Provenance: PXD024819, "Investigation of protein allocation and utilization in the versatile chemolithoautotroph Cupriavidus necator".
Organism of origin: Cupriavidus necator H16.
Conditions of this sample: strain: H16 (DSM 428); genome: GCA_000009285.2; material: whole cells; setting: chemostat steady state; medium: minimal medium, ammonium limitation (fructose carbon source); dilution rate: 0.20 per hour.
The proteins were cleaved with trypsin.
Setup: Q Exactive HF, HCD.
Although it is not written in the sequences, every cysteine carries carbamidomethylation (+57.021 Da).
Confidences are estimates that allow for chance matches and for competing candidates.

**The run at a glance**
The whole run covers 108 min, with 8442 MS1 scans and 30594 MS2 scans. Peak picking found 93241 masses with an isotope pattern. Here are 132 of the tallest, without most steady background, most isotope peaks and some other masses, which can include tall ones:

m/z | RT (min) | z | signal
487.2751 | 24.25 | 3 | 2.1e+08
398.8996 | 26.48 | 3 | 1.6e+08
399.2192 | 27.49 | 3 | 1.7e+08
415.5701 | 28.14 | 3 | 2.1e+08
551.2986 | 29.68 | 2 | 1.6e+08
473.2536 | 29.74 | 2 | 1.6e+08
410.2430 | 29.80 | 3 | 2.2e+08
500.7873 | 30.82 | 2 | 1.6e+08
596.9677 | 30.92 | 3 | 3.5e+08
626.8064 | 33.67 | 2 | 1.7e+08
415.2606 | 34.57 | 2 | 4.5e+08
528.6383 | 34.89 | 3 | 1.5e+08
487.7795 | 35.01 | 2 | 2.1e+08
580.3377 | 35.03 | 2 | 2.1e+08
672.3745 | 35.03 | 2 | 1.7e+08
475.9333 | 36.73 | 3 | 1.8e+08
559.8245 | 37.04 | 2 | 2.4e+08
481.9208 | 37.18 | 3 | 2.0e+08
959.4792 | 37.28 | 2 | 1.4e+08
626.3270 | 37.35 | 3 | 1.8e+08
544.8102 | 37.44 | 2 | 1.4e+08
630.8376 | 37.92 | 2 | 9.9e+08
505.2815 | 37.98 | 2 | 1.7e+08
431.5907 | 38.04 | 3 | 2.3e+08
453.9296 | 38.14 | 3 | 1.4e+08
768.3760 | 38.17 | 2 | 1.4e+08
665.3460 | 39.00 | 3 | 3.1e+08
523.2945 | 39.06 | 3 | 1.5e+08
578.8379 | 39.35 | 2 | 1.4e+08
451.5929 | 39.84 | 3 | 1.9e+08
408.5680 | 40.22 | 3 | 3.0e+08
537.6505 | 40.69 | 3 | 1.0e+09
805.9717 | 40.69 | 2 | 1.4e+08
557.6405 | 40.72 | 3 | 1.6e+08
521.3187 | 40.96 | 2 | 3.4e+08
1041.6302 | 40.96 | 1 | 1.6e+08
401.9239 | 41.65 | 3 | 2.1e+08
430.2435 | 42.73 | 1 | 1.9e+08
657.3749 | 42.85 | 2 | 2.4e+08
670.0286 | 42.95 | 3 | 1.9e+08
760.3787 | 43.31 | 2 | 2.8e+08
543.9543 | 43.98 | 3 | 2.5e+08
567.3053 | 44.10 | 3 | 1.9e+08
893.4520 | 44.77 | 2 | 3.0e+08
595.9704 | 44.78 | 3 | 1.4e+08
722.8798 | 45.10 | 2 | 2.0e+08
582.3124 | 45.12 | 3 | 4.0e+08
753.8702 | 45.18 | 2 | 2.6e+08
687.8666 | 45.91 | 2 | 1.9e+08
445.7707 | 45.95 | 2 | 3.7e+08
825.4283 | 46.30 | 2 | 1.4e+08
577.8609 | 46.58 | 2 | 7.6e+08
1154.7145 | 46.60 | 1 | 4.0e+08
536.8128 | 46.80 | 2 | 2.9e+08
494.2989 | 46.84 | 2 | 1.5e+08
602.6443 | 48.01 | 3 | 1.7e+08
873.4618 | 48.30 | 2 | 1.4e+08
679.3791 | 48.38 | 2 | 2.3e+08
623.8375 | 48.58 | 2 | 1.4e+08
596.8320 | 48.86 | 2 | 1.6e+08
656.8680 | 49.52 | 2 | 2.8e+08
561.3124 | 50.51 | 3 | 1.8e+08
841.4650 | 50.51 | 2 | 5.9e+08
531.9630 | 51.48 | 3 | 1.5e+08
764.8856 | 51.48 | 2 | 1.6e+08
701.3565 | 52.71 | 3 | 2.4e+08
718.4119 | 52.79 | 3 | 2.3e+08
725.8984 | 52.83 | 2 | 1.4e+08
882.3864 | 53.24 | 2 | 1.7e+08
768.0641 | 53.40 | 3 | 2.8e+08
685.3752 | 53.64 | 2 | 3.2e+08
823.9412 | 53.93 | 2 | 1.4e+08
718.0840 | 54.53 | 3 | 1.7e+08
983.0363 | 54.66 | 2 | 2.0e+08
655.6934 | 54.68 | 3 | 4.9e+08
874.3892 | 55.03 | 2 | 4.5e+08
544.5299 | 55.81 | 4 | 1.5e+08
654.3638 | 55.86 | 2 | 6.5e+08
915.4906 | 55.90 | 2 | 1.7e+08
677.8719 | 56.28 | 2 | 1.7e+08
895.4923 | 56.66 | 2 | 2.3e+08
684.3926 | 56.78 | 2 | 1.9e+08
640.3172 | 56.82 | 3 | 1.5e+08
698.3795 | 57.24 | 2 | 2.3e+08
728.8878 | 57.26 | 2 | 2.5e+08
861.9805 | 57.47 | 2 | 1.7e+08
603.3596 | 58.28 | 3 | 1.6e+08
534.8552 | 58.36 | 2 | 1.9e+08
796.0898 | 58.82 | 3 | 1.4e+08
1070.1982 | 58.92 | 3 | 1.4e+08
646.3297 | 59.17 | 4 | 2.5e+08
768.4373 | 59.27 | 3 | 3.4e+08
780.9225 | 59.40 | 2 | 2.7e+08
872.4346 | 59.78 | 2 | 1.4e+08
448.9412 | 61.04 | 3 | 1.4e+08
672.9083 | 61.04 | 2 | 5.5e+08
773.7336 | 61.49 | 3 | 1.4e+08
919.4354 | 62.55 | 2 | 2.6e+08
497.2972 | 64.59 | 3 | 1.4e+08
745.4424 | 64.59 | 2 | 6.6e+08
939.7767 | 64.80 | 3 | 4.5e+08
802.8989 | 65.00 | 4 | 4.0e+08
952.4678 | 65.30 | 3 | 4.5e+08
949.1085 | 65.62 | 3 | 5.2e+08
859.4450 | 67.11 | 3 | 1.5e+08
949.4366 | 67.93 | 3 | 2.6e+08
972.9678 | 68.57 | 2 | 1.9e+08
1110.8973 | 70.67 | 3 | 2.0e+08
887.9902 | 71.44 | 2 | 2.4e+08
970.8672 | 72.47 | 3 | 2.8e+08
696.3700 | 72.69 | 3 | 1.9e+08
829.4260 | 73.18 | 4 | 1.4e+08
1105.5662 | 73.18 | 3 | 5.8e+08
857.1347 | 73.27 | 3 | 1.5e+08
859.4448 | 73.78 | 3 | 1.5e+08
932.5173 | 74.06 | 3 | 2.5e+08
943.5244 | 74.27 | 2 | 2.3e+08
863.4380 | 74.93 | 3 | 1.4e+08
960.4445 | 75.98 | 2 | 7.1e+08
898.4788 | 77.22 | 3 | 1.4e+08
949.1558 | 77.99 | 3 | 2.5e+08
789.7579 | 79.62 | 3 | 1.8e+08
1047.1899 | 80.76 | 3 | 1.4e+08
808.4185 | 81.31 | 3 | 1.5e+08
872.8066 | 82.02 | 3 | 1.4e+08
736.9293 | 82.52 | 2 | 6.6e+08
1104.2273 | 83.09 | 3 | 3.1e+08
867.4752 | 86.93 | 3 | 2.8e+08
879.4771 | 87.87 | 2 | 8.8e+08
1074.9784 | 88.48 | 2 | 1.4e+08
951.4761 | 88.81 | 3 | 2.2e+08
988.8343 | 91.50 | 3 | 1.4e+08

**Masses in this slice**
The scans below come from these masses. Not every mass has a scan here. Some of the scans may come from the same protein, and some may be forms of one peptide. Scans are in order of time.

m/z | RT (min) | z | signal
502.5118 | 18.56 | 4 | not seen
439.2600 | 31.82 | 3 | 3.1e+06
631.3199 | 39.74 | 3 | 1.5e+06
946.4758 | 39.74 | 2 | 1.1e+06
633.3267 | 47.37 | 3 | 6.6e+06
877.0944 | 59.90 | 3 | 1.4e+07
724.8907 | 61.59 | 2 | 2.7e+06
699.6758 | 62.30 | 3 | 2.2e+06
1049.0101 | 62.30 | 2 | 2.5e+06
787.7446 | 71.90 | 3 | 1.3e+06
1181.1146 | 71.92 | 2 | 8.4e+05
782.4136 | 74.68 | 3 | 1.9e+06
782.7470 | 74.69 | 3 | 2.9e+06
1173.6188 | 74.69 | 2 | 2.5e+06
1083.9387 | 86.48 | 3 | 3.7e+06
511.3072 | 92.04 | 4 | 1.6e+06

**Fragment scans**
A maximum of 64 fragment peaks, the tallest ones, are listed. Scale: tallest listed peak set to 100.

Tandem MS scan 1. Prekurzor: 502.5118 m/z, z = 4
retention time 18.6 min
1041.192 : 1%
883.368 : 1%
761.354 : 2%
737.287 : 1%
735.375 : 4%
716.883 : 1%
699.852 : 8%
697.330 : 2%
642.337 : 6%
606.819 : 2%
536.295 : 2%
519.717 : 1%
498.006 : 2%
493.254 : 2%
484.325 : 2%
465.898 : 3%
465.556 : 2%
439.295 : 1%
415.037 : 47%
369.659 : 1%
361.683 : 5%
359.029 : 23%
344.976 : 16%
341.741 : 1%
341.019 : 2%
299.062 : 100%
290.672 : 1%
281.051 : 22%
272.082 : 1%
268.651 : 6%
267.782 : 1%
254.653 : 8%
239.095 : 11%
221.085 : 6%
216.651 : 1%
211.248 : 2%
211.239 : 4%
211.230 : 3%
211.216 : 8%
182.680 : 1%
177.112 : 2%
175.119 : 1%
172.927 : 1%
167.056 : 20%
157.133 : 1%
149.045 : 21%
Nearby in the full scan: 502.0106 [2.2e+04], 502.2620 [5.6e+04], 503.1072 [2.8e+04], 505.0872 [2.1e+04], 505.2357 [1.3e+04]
Sequence: LREHADAAEREDQPLVR picked at isotope +2
Confidence: highly likely, 90%
Assignments:
m/z 175.12: y1
m/z 268.65: b4(2+)
m/z 361.68: b6(2+)
m/z 484.33: y4
m/z 536.30: b4
m/z 606.82: y10(2+)
m/z 642.34: y11(2+)
m/z 697.33: b12(2+)
m/z 699.85: y12(2+)
m/z 735.38: y13(2+)
m/z 761.35: b13(2+)

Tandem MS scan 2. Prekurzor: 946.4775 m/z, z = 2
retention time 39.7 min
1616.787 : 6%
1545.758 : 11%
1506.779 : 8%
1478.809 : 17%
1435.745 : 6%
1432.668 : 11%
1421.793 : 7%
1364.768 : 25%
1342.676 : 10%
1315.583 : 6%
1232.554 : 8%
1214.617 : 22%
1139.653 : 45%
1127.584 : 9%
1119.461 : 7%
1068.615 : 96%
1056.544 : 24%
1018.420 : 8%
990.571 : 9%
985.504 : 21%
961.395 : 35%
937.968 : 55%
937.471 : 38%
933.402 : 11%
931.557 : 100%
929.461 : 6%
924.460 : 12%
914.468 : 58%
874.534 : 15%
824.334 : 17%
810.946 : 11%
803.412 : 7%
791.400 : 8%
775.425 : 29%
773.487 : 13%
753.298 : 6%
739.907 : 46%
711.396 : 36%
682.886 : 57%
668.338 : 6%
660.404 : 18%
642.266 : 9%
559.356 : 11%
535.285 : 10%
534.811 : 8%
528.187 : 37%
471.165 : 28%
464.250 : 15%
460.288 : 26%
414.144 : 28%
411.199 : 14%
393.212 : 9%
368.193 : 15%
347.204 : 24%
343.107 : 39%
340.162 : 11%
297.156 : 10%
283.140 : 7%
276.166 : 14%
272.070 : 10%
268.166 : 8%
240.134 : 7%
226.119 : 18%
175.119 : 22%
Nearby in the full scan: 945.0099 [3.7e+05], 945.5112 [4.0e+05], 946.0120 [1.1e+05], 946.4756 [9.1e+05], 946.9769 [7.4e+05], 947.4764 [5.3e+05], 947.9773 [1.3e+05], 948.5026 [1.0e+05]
Sequence: CQ[Ammonia-loss]AAGGPQAHGTLTVLATR
Confidence: highly likely, 90%
Assignments:
m/z 175.12: y1
m/z 226.12: int(PQ)
m/z 272.07: b2
m/z 276.17: y2
m/z 283.14: int(GPQ)
m/z 297.16: int(PQA)
m/z 340.16: int(GGPQ)
m/z 343.11: b3
m/z 347.20: y3
m/z 414.14: b4
m/z 460.29: y4
m/z 471.17: b5
m/z 528.19: b6
m/z 534.81: y10(2+)
m/z 559.36: y5
m/z 660.40: y6
m/z 682.89: y13(2+)
m/z 711.40: y14(2+)
m/z 739.91: y15(2+)
m/z 753.30: b8
m/z 773.49: y7
m/z 775.43: y16(2+)
m/z 810.95: y17(2+)
m/z 824.33: b9
m/z 874.53: y8
m/z 931.56: y9
m/z 933.40: a10
m/z 937.47: precursor-H2O(2+)
m/z 937.97: precursor-NH3(2+)
m/z 961.40: b10
m/z 1018.42: b11
m/z 1068.62: y10
m/z 1119.46: b12
m/z 1139.65: y11
m/z 1232.55: b13
m/z 1315.58: b14-H2O
m/z 1364.77: y13
m/z 1421.79: y14
m/z 1432.67: b15
m/z 1478.81: y15
m/z 1545.76: b16
m/z 1616.79: b17

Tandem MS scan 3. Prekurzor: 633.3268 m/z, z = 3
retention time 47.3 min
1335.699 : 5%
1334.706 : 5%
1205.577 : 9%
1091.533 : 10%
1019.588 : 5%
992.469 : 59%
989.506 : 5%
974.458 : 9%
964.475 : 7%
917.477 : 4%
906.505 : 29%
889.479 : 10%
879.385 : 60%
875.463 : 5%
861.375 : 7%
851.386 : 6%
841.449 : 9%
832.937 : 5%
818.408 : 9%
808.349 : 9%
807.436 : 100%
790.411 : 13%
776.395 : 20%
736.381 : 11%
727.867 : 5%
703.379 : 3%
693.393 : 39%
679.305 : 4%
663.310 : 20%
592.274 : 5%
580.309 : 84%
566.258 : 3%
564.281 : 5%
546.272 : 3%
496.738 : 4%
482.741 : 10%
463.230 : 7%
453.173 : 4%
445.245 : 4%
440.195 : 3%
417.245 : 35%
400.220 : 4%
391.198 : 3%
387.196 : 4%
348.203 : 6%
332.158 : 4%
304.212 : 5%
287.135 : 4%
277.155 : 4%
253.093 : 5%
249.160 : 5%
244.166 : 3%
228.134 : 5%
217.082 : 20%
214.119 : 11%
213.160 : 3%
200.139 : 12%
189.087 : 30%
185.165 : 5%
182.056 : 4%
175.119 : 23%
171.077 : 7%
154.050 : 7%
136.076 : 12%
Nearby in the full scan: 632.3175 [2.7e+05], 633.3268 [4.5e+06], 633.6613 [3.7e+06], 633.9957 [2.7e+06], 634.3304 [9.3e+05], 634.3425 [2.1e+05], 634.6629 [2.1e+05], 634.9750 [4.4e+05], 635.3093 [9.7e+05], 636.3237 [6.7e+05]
Sequence: SEPLHDEALVNLYLER
Confidence: almost certain, 99%
Assignments:
m/z 136.08: imm. Y
m/z 175.12: y1
m/z 185.17: int(LV-CO)
m/z 189.09: a2
m/z 200.14: int(NL-CO)
m/z 213.16: int(LV)
m/z 214.12: int(VN)
m/z 217.08: b2
m/z 228.13: int(NL)
m/z 249.16: int(LY-CO)
m/z 253.09: int(HD)
m/z 277.16: int(LY)
m/z 287.14: y2-NH3
m/z 348.20: int(PLH)
m/z 391.20: int(NLY)
m/z 400.22: y3-NH3
m/z 417.25: y3
m/z 440.20: b8(2+)
m/z 445.25: y7-NH3(2+)
m/z 453.17: int(HDEA)
m/z 463.23: int(PLHD)
m/z 496.74: b9(2+)
m/z 546.27: b10(2+)
m/z 564.28: b5
m/z 580.31: y4
m/z 592.27: int(PLHDE)
m/z 663.31: int(PLHDEA)
m/z 679.31: b6
m/z 693.39: y5
m/z 727.87: y12-NH3(2+)
m/z 736.38: y12(2+)
m/z 790.41: y6-NH3
m/z 807.44: y6
m/z 808.35: b7
m/z 832.94: y14-NH3(2+)
m/z 841.45: y14(2+)
m/z 851.39: a8
m/z 861.38: b8-H2O
m/z 879.39: b8
m/z 889.48: y7-NH3
m/z 906.51: y7
m/z 964.48: a9
m/z 974.46: b9-H2O
m/z 992.47: b9
m/z 1019.59: y8
m/z 1091.53: b10
m/z 1205.58: b11
m/z 1334.71: y11
m/z 1335.70: y11+i

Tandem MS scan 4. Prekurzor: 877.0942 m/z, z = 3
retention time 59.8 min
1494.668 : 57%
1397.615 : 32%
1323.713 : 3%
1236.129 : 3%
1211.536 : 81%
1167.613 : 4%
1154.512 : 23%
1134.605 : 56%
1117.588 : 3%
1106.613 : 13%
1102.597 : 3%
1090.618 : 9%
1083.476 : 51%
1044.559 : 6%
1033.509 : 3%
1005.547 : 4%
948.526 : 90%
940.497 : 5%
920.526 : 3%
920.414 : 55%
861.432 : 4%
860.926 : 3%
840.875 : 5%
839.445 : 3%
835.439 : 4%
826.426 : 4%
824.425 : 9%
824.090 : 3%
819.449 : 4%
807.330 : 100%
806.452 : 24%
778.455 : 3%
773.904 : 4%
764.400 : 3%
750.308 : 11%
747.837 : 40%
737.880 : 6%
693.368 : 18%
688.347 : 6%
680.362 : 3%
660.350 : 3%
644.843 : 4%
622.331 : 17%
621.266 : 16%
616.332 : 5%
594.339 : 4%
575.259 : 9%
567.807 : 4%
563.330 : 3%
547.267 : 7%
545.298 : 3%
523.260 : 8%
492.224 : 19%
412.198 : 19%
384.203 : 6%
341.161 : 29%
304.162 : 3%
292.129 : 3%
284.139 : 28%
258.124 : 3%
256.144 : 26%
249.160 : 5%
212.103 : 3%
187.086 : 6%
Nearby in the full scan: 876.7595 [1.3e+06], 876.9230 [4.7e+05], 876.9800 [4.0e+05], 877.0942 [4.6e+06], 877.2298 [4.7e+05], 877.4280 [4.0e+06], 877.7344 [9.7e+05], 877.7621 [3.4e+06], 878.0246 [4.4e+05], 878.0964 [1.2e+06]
Sequence: GNTIHVAIAAWPWGAYLGEEGMER picked at isotope +1
Confidence: almost certain, 99%
Assignments:
m/z 256.14: int(WP-CO)
m/z 258.12: int(AW)
m/z 284.14: int(WP)
m/z 292.13: int(GAY)
m/z 304.16: y2
m/z 341.16: int(PWG)
m/z 412.20: int(PWGA)
m/z 492.22: y4
m/z 523.26: b5
m/z 567.81: b11(2+)
m/z 575.26: int(PWGAY)
m/z 594.34: a6
m/z 616.33: b12(2+)
m/z 621.27: y5
m/z 622.33: b6
m/z 688.35: int(PWGAYL)
m/z 693.37: b7
m/z 737.88: b14(2+)
m/z 747.84: y13(2+)
m/z 750.31: y6
m/z 764.40: b15-H2O(2+)
m/z 778.46: a8
m/z 806.45: b8
m/z 807.33: y7
m/z 840.88: y14(2+)
m/z 920.41: y8
m/z 920.53: a10
m/z 948.53: b10
m/z 1083.48: y9
m/z 1106.61: a11
m/z 1117.59: b11-NH3
m/z 1134.61: b11
m/z 1154.51: y10
m/z 1211.54: y11
m/z 1397.62: y12
m/z 1494.67: y13

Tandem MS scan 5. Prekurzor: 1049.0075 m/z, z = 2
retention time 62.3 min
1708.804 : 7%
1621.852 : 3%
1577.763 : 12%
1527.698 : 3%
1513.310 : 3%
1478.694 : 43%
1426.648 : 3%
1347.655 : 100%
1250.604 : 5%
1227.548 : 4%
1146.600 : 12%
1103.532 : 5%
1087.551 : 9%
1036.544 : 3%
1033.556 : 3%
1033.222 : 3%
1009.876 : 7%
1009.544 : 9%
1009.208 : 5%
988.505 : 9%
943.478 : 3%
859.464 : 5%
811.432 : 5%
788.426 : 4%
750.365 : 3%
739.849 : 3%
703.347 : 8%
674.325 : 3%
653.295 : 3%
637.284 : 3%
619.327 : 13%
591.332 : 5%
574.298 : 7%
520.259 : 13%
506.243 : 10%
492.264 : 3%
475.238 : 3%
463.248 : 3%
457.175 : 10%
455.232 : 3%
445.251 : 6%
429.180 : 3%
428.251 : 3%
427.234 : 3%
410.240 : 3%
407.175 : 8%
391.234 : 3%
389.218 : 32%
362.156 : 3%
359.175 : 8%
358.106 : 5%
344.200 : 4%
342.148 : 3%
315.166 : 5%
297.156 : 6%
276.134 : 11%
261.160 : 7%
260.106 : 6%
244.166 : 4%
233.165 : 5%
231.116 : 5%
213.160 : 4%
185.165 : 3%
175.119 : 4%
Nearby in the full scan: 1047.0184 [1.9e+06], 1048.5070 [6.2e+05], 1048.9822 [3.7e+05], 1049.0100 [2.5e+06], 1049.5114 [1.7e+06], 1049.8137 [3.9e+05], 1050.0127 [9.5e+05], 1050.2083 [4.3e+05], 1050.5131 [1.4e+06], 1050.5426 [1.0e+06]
Sequence: IFQMVMPFDEATLEAAQR
Confidence: almost certain, 99%
Assignments:
m/z 175.12: y1
m/z 231.12: int(MV)
m/z 233.17: a2
m/z 260.11: int(QM)
m/z 261.16: b2
m/z 276.13: int(FQ)
m/z 359.18: int(QMV)
m/z 362.16: int(MVM)
m/z 389.22: b3
m/z 407.18: int(FQM)
m/z 445.25: y4
m/z 475.24: int(VMPF)
m/z 492.26: a4
m/z 506.24: int(FQMV)
m/z 520.26: b4
m/z 574.30: y5
m/z 591.33: a5
m/z 619.33: b5
m/z 674.33: y12(2+)
m/z 739.85: y13(2+)
m/z 750.37: b6
m/z 788.43: y7
m/z 859.46: y8
m/z 988.51: y9
m/z 1103.53: y10
m/z 1250.60: y11
m/z 1347.66: y12
m/z 1478.69: y13
m/z 1577.76: y14
m/z 1708.80: y15

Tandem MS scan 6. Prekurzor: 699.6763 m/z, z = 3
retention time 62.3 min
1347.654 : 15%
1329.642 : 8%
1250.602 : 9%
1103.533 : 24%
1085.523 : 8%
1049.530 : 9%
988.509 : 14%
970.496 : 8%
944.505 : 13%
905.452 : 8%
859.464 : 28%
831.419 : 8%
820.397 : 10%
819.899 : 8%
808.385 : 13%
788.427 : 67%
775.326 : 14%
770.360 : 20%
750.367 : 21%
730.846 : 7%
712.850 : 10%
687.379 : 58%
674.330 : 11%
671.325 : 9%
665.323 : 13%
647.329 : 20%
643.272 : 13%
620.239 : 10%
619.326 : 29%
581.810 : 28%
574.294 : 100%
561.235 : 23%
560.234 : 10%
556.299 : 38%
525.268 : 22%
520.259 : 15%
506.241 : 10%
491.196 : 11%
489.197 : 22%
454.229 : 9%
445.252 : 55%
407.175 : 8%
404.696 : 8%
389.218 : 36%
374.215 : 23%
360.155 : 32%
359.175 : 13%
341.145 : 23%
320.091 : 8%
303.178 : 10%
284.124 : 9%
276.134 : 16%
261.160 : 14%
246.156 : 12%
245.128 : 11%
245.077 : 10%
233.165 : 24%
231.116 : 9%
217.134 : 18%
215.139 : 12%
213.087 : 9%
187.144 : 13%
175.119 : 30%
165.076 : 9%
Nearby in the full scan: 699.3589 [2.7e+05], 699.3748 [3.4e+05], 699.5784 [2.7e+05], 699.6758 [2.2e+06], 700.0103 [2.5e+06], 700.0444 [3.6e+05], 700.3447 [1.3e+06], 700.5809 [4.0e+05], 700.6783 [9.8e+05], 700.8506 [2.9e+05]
The same neutral mass as scan 5, in a different charge state and at about the same time. Shared peaks include that scan's y5, y7, y8, y9, y10, y11, y12 and y12(2+).
Sequence: IFQMVMPFDEATLEAAQR
Confidence: almost certain, 99%
Assignments:
m/z 175.12: y1
m/z 187.14: int(TL-CO)
m/z 215.14: int(TL)
m/z 217.13: int(PF-CO)
m/z 231.12: int(MV)
m/z 233.17: a2
m/z 245.08: int(DE)
m/z 245.13: int(PF)
m/z 261.16: b2
m/z 276.13: int(FQ)
m/z 303.18: y2
m/z 359.18: int(QMV)
m/z 360.16: int(PFD)
m/z 374.22: y3
m/z 389.22: b3
m/z 407.18: int(FQM)
m/z 445.25: y4
m/z 489.20: int(PFDE)
m/z 491.20: int(MPFD)
m/z 506.24: int(FQMV)
m/z 520.26: b4
m/z 560.23: int(PFDEA)
m/z 574.29: y5
m/z 619.33: b5
m/z 665.32: y12-H2O(2+)
m/z 674.33: y12(2+)
m/z 687.38: y6
m/z 730.85: y13-H2O(2+)
m/z 750.37: b6
m/z 788.43: y7
m/z 859.46: y8
m/z 970.50: y9-H2O
m/z 988.51: y9
m/z 1085.52: y10-H2O
m/z 1103.53: y10
m/z 1250.60: y11
m/z 1329.64: y12-H2O
m/z 1347.65: y12

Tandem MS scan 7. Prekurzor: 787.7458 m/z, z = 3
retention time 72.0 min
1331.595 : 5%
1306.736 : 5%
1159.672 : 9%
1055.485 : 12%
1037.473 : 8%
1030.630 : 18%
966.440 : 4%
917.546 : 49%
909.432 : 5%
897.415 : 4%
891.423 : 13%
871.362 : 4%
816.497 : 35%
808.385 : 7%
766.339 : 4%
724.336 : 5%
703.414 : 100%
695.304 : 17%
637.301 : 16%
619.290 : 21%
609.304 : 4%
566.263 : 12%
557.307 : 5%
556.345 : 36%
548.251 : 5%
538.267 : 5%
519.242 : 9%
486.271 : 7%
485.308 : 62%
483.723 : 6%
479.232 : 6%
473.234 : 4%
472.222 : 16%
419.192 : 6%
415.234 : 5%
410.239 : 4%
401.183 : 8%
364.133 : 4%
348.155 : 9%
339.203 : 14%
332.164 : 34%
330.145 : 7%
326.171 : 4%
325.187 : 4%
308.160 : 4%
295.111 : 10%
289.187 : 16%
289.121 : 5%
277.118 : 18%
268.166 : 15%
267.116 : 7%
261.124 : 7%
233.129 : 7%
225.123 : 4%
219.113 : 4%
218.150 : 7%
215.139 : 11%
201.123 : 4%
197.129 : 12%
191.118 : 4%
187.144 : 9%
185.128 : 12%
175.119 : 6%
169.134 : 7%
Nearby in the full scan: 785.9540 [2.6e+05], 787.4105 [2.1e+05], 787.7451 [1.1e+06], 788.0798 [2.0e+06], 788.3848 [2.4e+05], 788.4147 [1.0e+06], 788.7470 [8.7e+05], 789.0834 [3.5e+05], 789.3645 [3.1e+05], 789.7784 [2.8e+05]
Sequence: AIM[Oxidation]FSAPYSAFELTIFAPVAAK
Confidence: almost certain, 99%
Assignments:
m/z 169.13: int(PV-CO)
m/z 185.13: b2
m/z 187.14: int(LT-CO)
m/z 191.12: int(AF-CO)
m/z 197.13: int(PV)
m/z 201.12: y2-NH3
m/z 215.14: int(LT)
m/z 218.15: y2
m/z 219.11: int(AF)
m/z 233.13: int(PY-CO)
m/z 261.12: int(PY)
m/z 267.12: int(M[Oxidation]F-CO)
m/z 268.17: b3-CH4SO
m/z 277.12: int(FE)
m/z 289.19: y3
m/z 295.11: int(M[Oxidation]F)
m/z 330.15: int(PYS-H2O)
m/z 332.16: b3
m/z 339.20: int(APVA)
m/z 348.16: int(PYS)
m/z 415.23: b4-CH4SO
m/z 419.19: int(SAPY)
m/z 479.23: b4
m/z 485.31: y5
m/z 538.27: a5
m/z 548.25: b5-H2O
m/z 556.35: y6
m/z 566.26: b5
m/z 609.30: a6
m/z 619.29: b6-H2O
m/z 637.30: b6
m/z 695.30: int(PYSAFE)
m/z 703.41: y7
m/z 816.50: y8
m/z 897.42: b8
m/z 917.55: y9
m/z 966.44: b9-H2O
m/z 1030.63: y10
m/z 1037.47: b10-H2O
m/z 1055.49: b10
m/z 1159.67: y11
m/z 1306.74: y12
m/z 1331.60: b12

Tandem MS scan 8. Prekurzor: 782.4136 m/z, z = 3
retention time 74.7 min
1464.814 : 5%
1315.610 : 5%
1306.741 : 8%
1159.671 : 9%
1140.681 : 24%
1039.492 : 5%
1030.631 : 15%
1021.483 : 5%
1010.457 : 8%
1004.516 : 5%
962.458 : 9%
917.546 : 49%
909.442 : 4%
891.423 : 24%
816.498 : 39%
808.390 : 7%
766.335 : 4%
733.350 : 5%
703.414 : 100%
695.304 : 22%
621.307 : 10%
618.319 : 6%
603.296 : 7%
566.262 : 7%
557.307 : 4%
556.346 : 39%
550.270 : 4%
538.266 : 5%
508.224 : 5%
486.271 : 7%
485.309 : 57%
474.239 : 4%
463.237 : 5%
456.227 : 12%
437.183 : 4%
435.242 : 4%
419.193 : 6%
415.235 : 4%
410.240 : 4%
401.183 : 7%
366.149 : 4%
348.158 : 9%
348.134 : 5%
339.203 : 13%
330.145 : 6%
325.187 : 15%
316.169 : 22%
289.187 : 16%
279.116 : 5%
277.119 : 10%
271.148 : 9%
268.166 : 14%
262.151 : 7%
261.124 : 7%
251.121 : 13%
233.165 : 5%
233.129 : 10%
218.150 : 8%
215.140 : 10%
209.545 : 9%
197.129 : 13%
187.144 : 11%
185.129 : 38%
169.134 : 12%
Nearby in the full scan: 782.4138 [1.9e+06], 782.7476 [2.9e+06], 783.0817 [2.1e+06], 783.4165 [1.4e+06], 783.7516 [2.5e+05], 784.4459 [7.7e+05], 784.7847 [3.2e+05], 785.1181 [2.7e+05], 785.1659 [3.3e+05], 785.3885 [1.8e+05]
Against scan 7, the neutral mass is about 16.00 Da lighter. The peaks in common include scan 7's y5, y6, y7, y8, y9, y10, y11 and y12. Shifted by that mass: that scan's b3 to 316.17, b4 to 463.24, b5 to 550.27, b6 to 621.31, b10 to 1039.49.
Sequence: AIMFSAPYSAFELTIFAPVAAK
Confidence: almost certain, 99%
Assignments:
m/z 169.13: int(PV-CO)
m/z 185.13: b2
m/z 187.14: int(LT-CO)
m/z 197.13: int(PV)
m/z 215.14: int(LT)
m/z 218.15: y2
m/z 233.13: int(PY-CO)
m/z 251.12: int(MF-CO)
m/z 261.12: int(PY)
m/z 268.17: int(APV)
m/z 277.12: int(FE)
m/z 279.12: int(MF)
m/z 289.19: y3
m/z 316.17: b3
m/z 330.15: int(PYS-H2O)
m/z 339.20: int(APVA)
m/z 348.16: int(PYS)
m/z 366.15: int(MFS)
m/z 415.24: int(FAPV)
m/z 419.19: int(SAPY)
m/z 435.24: a4
m/z 437.18: int(MFSA)
m/z 463.24: b4
m/z 485.31: y5
m/z 550.27: b5
m/z 556.35: y6
m/z 566.26: int(PYSAF)
m/z 603.30: b6-H2O
m/z 621.31: b6
m/z 695.30: int(PYSAFE)
m/z 703.41: y7
m/z 816.50: y8
m/z 917.55: y9
m/z 1021.48: b10-H2O
m/z 1030.63: y10
m/z 1039.49: b10
m/z 1159.67: y11
m/z 1306.74: y12
m/z 1315.61: b12
m/z 1464.81: y14

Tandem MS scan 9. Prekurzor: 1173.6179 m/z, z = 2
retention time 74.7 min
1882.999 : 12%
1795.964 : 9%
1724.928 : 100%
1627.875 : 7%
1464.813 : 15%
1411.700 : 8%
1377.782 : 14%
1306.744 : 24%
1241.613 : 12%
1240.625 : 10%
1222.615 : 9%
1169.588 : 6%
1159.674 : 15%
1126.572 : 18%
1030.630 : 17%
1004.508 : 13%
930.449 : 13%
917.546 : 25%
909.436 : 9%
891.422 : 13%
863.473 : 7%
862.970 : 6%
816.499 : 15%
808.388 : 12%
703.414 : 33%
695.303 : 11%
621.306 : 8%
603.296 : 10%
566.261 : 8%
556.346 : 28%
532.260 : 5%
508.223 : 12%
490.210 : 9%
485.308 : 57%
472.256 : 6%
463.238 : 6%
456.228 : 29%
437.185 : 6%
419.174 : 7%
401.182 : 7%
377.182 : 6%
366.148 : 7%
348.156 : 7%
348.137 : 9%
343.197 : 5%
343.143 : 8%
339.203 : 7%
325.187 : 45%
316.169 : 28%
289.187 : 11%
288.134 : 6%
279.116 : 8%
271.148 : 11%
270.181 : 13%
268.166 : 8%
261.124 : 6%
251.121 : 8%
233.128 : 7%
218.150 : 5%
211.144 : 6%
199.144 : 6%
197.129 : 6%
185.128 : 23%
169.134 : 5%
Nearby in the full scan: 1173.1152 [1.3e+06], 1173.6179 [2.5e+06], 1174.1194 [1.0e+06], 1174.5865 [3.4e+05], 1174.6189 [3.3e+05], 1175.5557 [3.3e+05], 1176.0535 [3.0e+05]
Sequence: AIMFSAPYSAFELTIFAPVAAK picked at isotope +1
Confidence: almost certain, 99%
Assignments:
m/z 169.13: int(PV-CO)
m/z 185.13: b2
m/z 197.13: int(PV)
m/z 218.15: y2
m/z 233.13: int(PY-CO)
m/z 251.12: int(MF-CO)
m/z 261.12: int(PY)
m/z 268.17: int(APV)
m/z 279.12: int(MF)
m/z 289.19: y3
m/z 316.17: b3
m/z 339.20: int(APVA)
m/z 348.14: int(MFS-H2O)
m/z 348.16: int(PYS)
m/z 366.15: int(MFS)
m/z 437.19: int(MFSA)
m/z 463.24: b4
m/z 485.31: y5
m/z 532.26: b5-H2O
m/z 556.35: y6
m/z 566.26: int(PYSAF)
m/z 603.30: b6-H2O
m/z 621.31: b6
m/z 695.30: int(PYSAFE)
m/z 703.41: y7
m/z 816.50: y8
m/z 862.97: y16(2+)
m/z 863.47: y16(2+)+i
m/z 917.55: y9
m/z 1030.63: y10
m/z 1159.67: y11
m/z 1306.74: y12
m/z 1377.78: y13
m/z 1464.81: y14
m/z 1627.88: y15
m/z 1724.93: y16
m/z 1795.96: y17
m/z 1883.00: y18

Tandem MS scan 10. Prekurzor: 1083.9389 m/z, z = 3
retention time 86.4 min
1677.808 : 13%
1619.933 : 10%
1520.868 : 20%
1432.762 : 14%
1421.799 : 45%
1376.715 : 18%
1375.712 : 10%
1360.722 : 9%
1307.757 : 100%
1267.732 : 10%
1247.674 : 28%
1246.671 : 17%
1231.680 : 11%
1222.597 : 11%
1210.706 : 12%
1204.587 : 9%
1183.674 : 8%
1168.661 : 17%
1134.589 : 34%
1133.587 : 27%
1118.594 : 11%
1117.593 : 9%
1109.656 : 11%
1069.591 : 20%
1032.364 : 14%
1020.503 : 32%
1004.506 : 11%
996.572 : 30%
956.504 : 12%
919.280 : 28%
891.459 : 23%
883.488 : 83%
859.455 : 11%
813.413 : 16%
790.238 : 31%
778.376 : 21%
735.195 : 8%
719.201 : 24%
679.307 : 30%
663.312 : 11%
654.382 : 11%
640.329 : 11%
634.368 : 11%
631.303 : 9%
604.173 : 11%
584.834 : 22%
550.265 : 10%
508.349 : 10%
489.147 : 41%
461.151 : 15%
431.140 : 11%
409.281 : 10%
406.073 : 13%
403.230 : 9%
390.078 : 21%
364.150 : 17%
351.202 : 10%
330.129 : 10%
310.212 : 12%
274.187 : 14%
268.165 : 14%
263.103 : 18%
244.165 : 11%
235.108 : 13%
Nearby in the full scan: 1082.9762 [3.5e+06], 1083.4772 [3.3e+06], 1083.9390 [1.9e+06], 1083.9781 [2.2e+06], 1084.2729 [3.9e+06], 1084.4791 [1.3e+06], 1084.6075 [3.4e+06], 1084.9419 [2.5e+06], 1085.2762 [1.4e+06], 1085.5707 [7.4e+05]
Sequence: DFTPVATVYDLPIVVVVNPTLLPNVTDLPK
Confidence: highly likely, 90%
Assignments:
m/z 235.11: a2
m/z 244.17: y2
m/z 263.10: b2
m/z 268.17: int(PVA)
m/z 310.21: int(PIV)
m/z 364.15: b3
m/z 409.28: int(PIVV)
m/z 508.35: int(PIVVV)
m/z 631.30: b6
m/z 640.33: int(PNVTDL)
m/z 654.38: y12(2+)
m/z 813.41: b8-H2O
m/z 883.49: y8
m/z 996.57: y9
m/z 1109.66: y10
m/z 1204.59: b11-H2O
m/z 1210.71: y11
m/z 1222.60: b11
m/z 1307.76: y12
m/z 1421.80: y13
m/z 1520.87: y14
m/z 1619.93: y15

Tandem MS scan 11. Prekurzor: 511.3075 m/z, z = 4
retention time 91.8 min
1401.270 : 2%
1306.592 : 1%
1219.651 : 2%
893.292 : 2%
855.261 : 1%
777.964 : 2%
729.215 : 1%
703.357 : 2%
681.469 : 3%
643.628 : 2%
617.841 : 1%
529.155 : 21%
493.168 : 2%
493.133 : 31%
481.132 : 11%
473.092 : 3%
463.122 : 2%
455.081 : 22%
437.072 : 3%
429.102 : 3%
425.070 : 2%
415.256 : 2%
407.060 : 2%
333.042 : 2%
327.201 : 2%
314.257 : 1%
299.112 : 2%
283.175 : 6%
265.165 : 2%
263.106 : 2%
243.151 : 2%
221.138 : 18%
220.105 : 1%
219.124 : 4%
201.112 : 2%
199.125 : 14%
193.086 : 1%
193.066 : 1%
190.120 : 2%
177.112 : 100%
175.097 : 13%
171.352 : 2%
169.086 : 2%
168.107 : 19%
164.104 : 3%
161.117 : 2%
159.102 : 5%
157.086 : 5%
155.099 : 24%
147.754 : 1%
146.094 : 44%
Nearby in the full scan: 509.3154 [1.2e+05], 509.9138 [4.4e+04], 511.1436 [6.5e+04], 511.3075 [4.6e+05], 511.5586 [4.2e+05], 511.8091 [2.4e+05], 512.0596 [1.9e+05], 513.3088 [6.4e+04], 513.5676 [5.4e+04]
Sequence: unassigned

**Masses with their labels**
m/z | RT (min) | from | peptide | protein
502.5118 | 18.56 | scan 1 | LREHADAAEREDQPLVR picked at isotope +2 | Uncharacterized protein (Q0KD17)
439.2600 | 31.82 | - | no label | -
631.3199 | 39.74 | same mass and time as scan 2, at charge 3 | CQ[Ammonia-loss]AAGGPQAHGTLTVLATR | Uncharacterized protein (Q0KD17)
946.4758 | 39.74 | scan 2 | CQ[Ammonia-loss]AAGGPQAHGTLTVLATR | Uncharacterized protein (Q0KD17)
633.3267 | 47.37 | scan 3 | SEPLHDEALVNLYLER | Uncharacterized protein (Q0KD17)
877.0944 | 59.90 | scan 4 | GNTIHVAIAAWPWGAYLGEEGMER picked at isotope +1 | ilvE
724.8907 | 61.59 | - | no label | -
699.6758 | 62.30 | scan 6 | IFQMVMPFDEATLEAAQR | ilvE
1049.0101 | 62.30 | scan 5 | IFQMVMPFDEATLEAAQR | ilvE
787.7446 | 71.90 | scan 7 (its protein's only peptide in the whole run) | AIM[Oxidation]FSAPYSAFELTIFAPVAAK | ABC-type transporter, periplasmic component: PAAT family (Q0K085) (rests on one peptide)
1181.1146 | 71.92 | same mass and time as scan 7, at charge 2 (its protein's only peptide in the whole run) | AIM[Oxidation]FSAPYSAFELTIFAPVAAK | ABC-type transporter, periplasmic component: PAAT family (Q0K085) (rests on one peptide)
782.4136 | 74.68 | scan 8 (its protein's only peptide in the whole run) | AIMFSAPYSAFELTIFAPVAAK | ABC-type transporter, periplasmic component: PAAT family (Q0K085) (rests on one peptide)
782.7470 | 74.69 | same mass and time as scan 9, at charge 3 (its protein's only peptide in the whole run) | AIMFSAPYSAFELTIFAPVAAK picked at isotope +1 | ABC-type transporter, periplasmic component: PAAT family (Q0K085) (rests on one peptide)
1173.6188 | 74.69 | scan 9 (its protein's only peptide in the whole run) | AIMFSAPYSAFELTIFAPVAAK picked at isotope +1 | ABC-type transporter, periplasmic component: PAAT family (Q0K085) (rests on one peptide)
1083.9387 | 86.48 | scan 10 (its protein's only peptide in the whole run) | DFTPVATVYDLPIVVVVNPTLLPNVTDLPK | Probable extra-cytoplasmic solute receptor (Q0K188) (rests on one peptide)
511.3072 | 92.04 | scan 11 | no label | -

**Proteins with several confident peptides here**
- Scans 1, 2 and 3: 3 peptides of Uncharacterized protein (H16_A0960, Q0KD17). These scans cover residues 2-17 and 46-81 of its 93 residues.
- Scans 4, 5 and 6: 2 peptides of Branched-chain-amino-acid aminotransferase (ilvE, Q0KE61). These scans cover residues 68-85 and 115-138 of its 306 residues.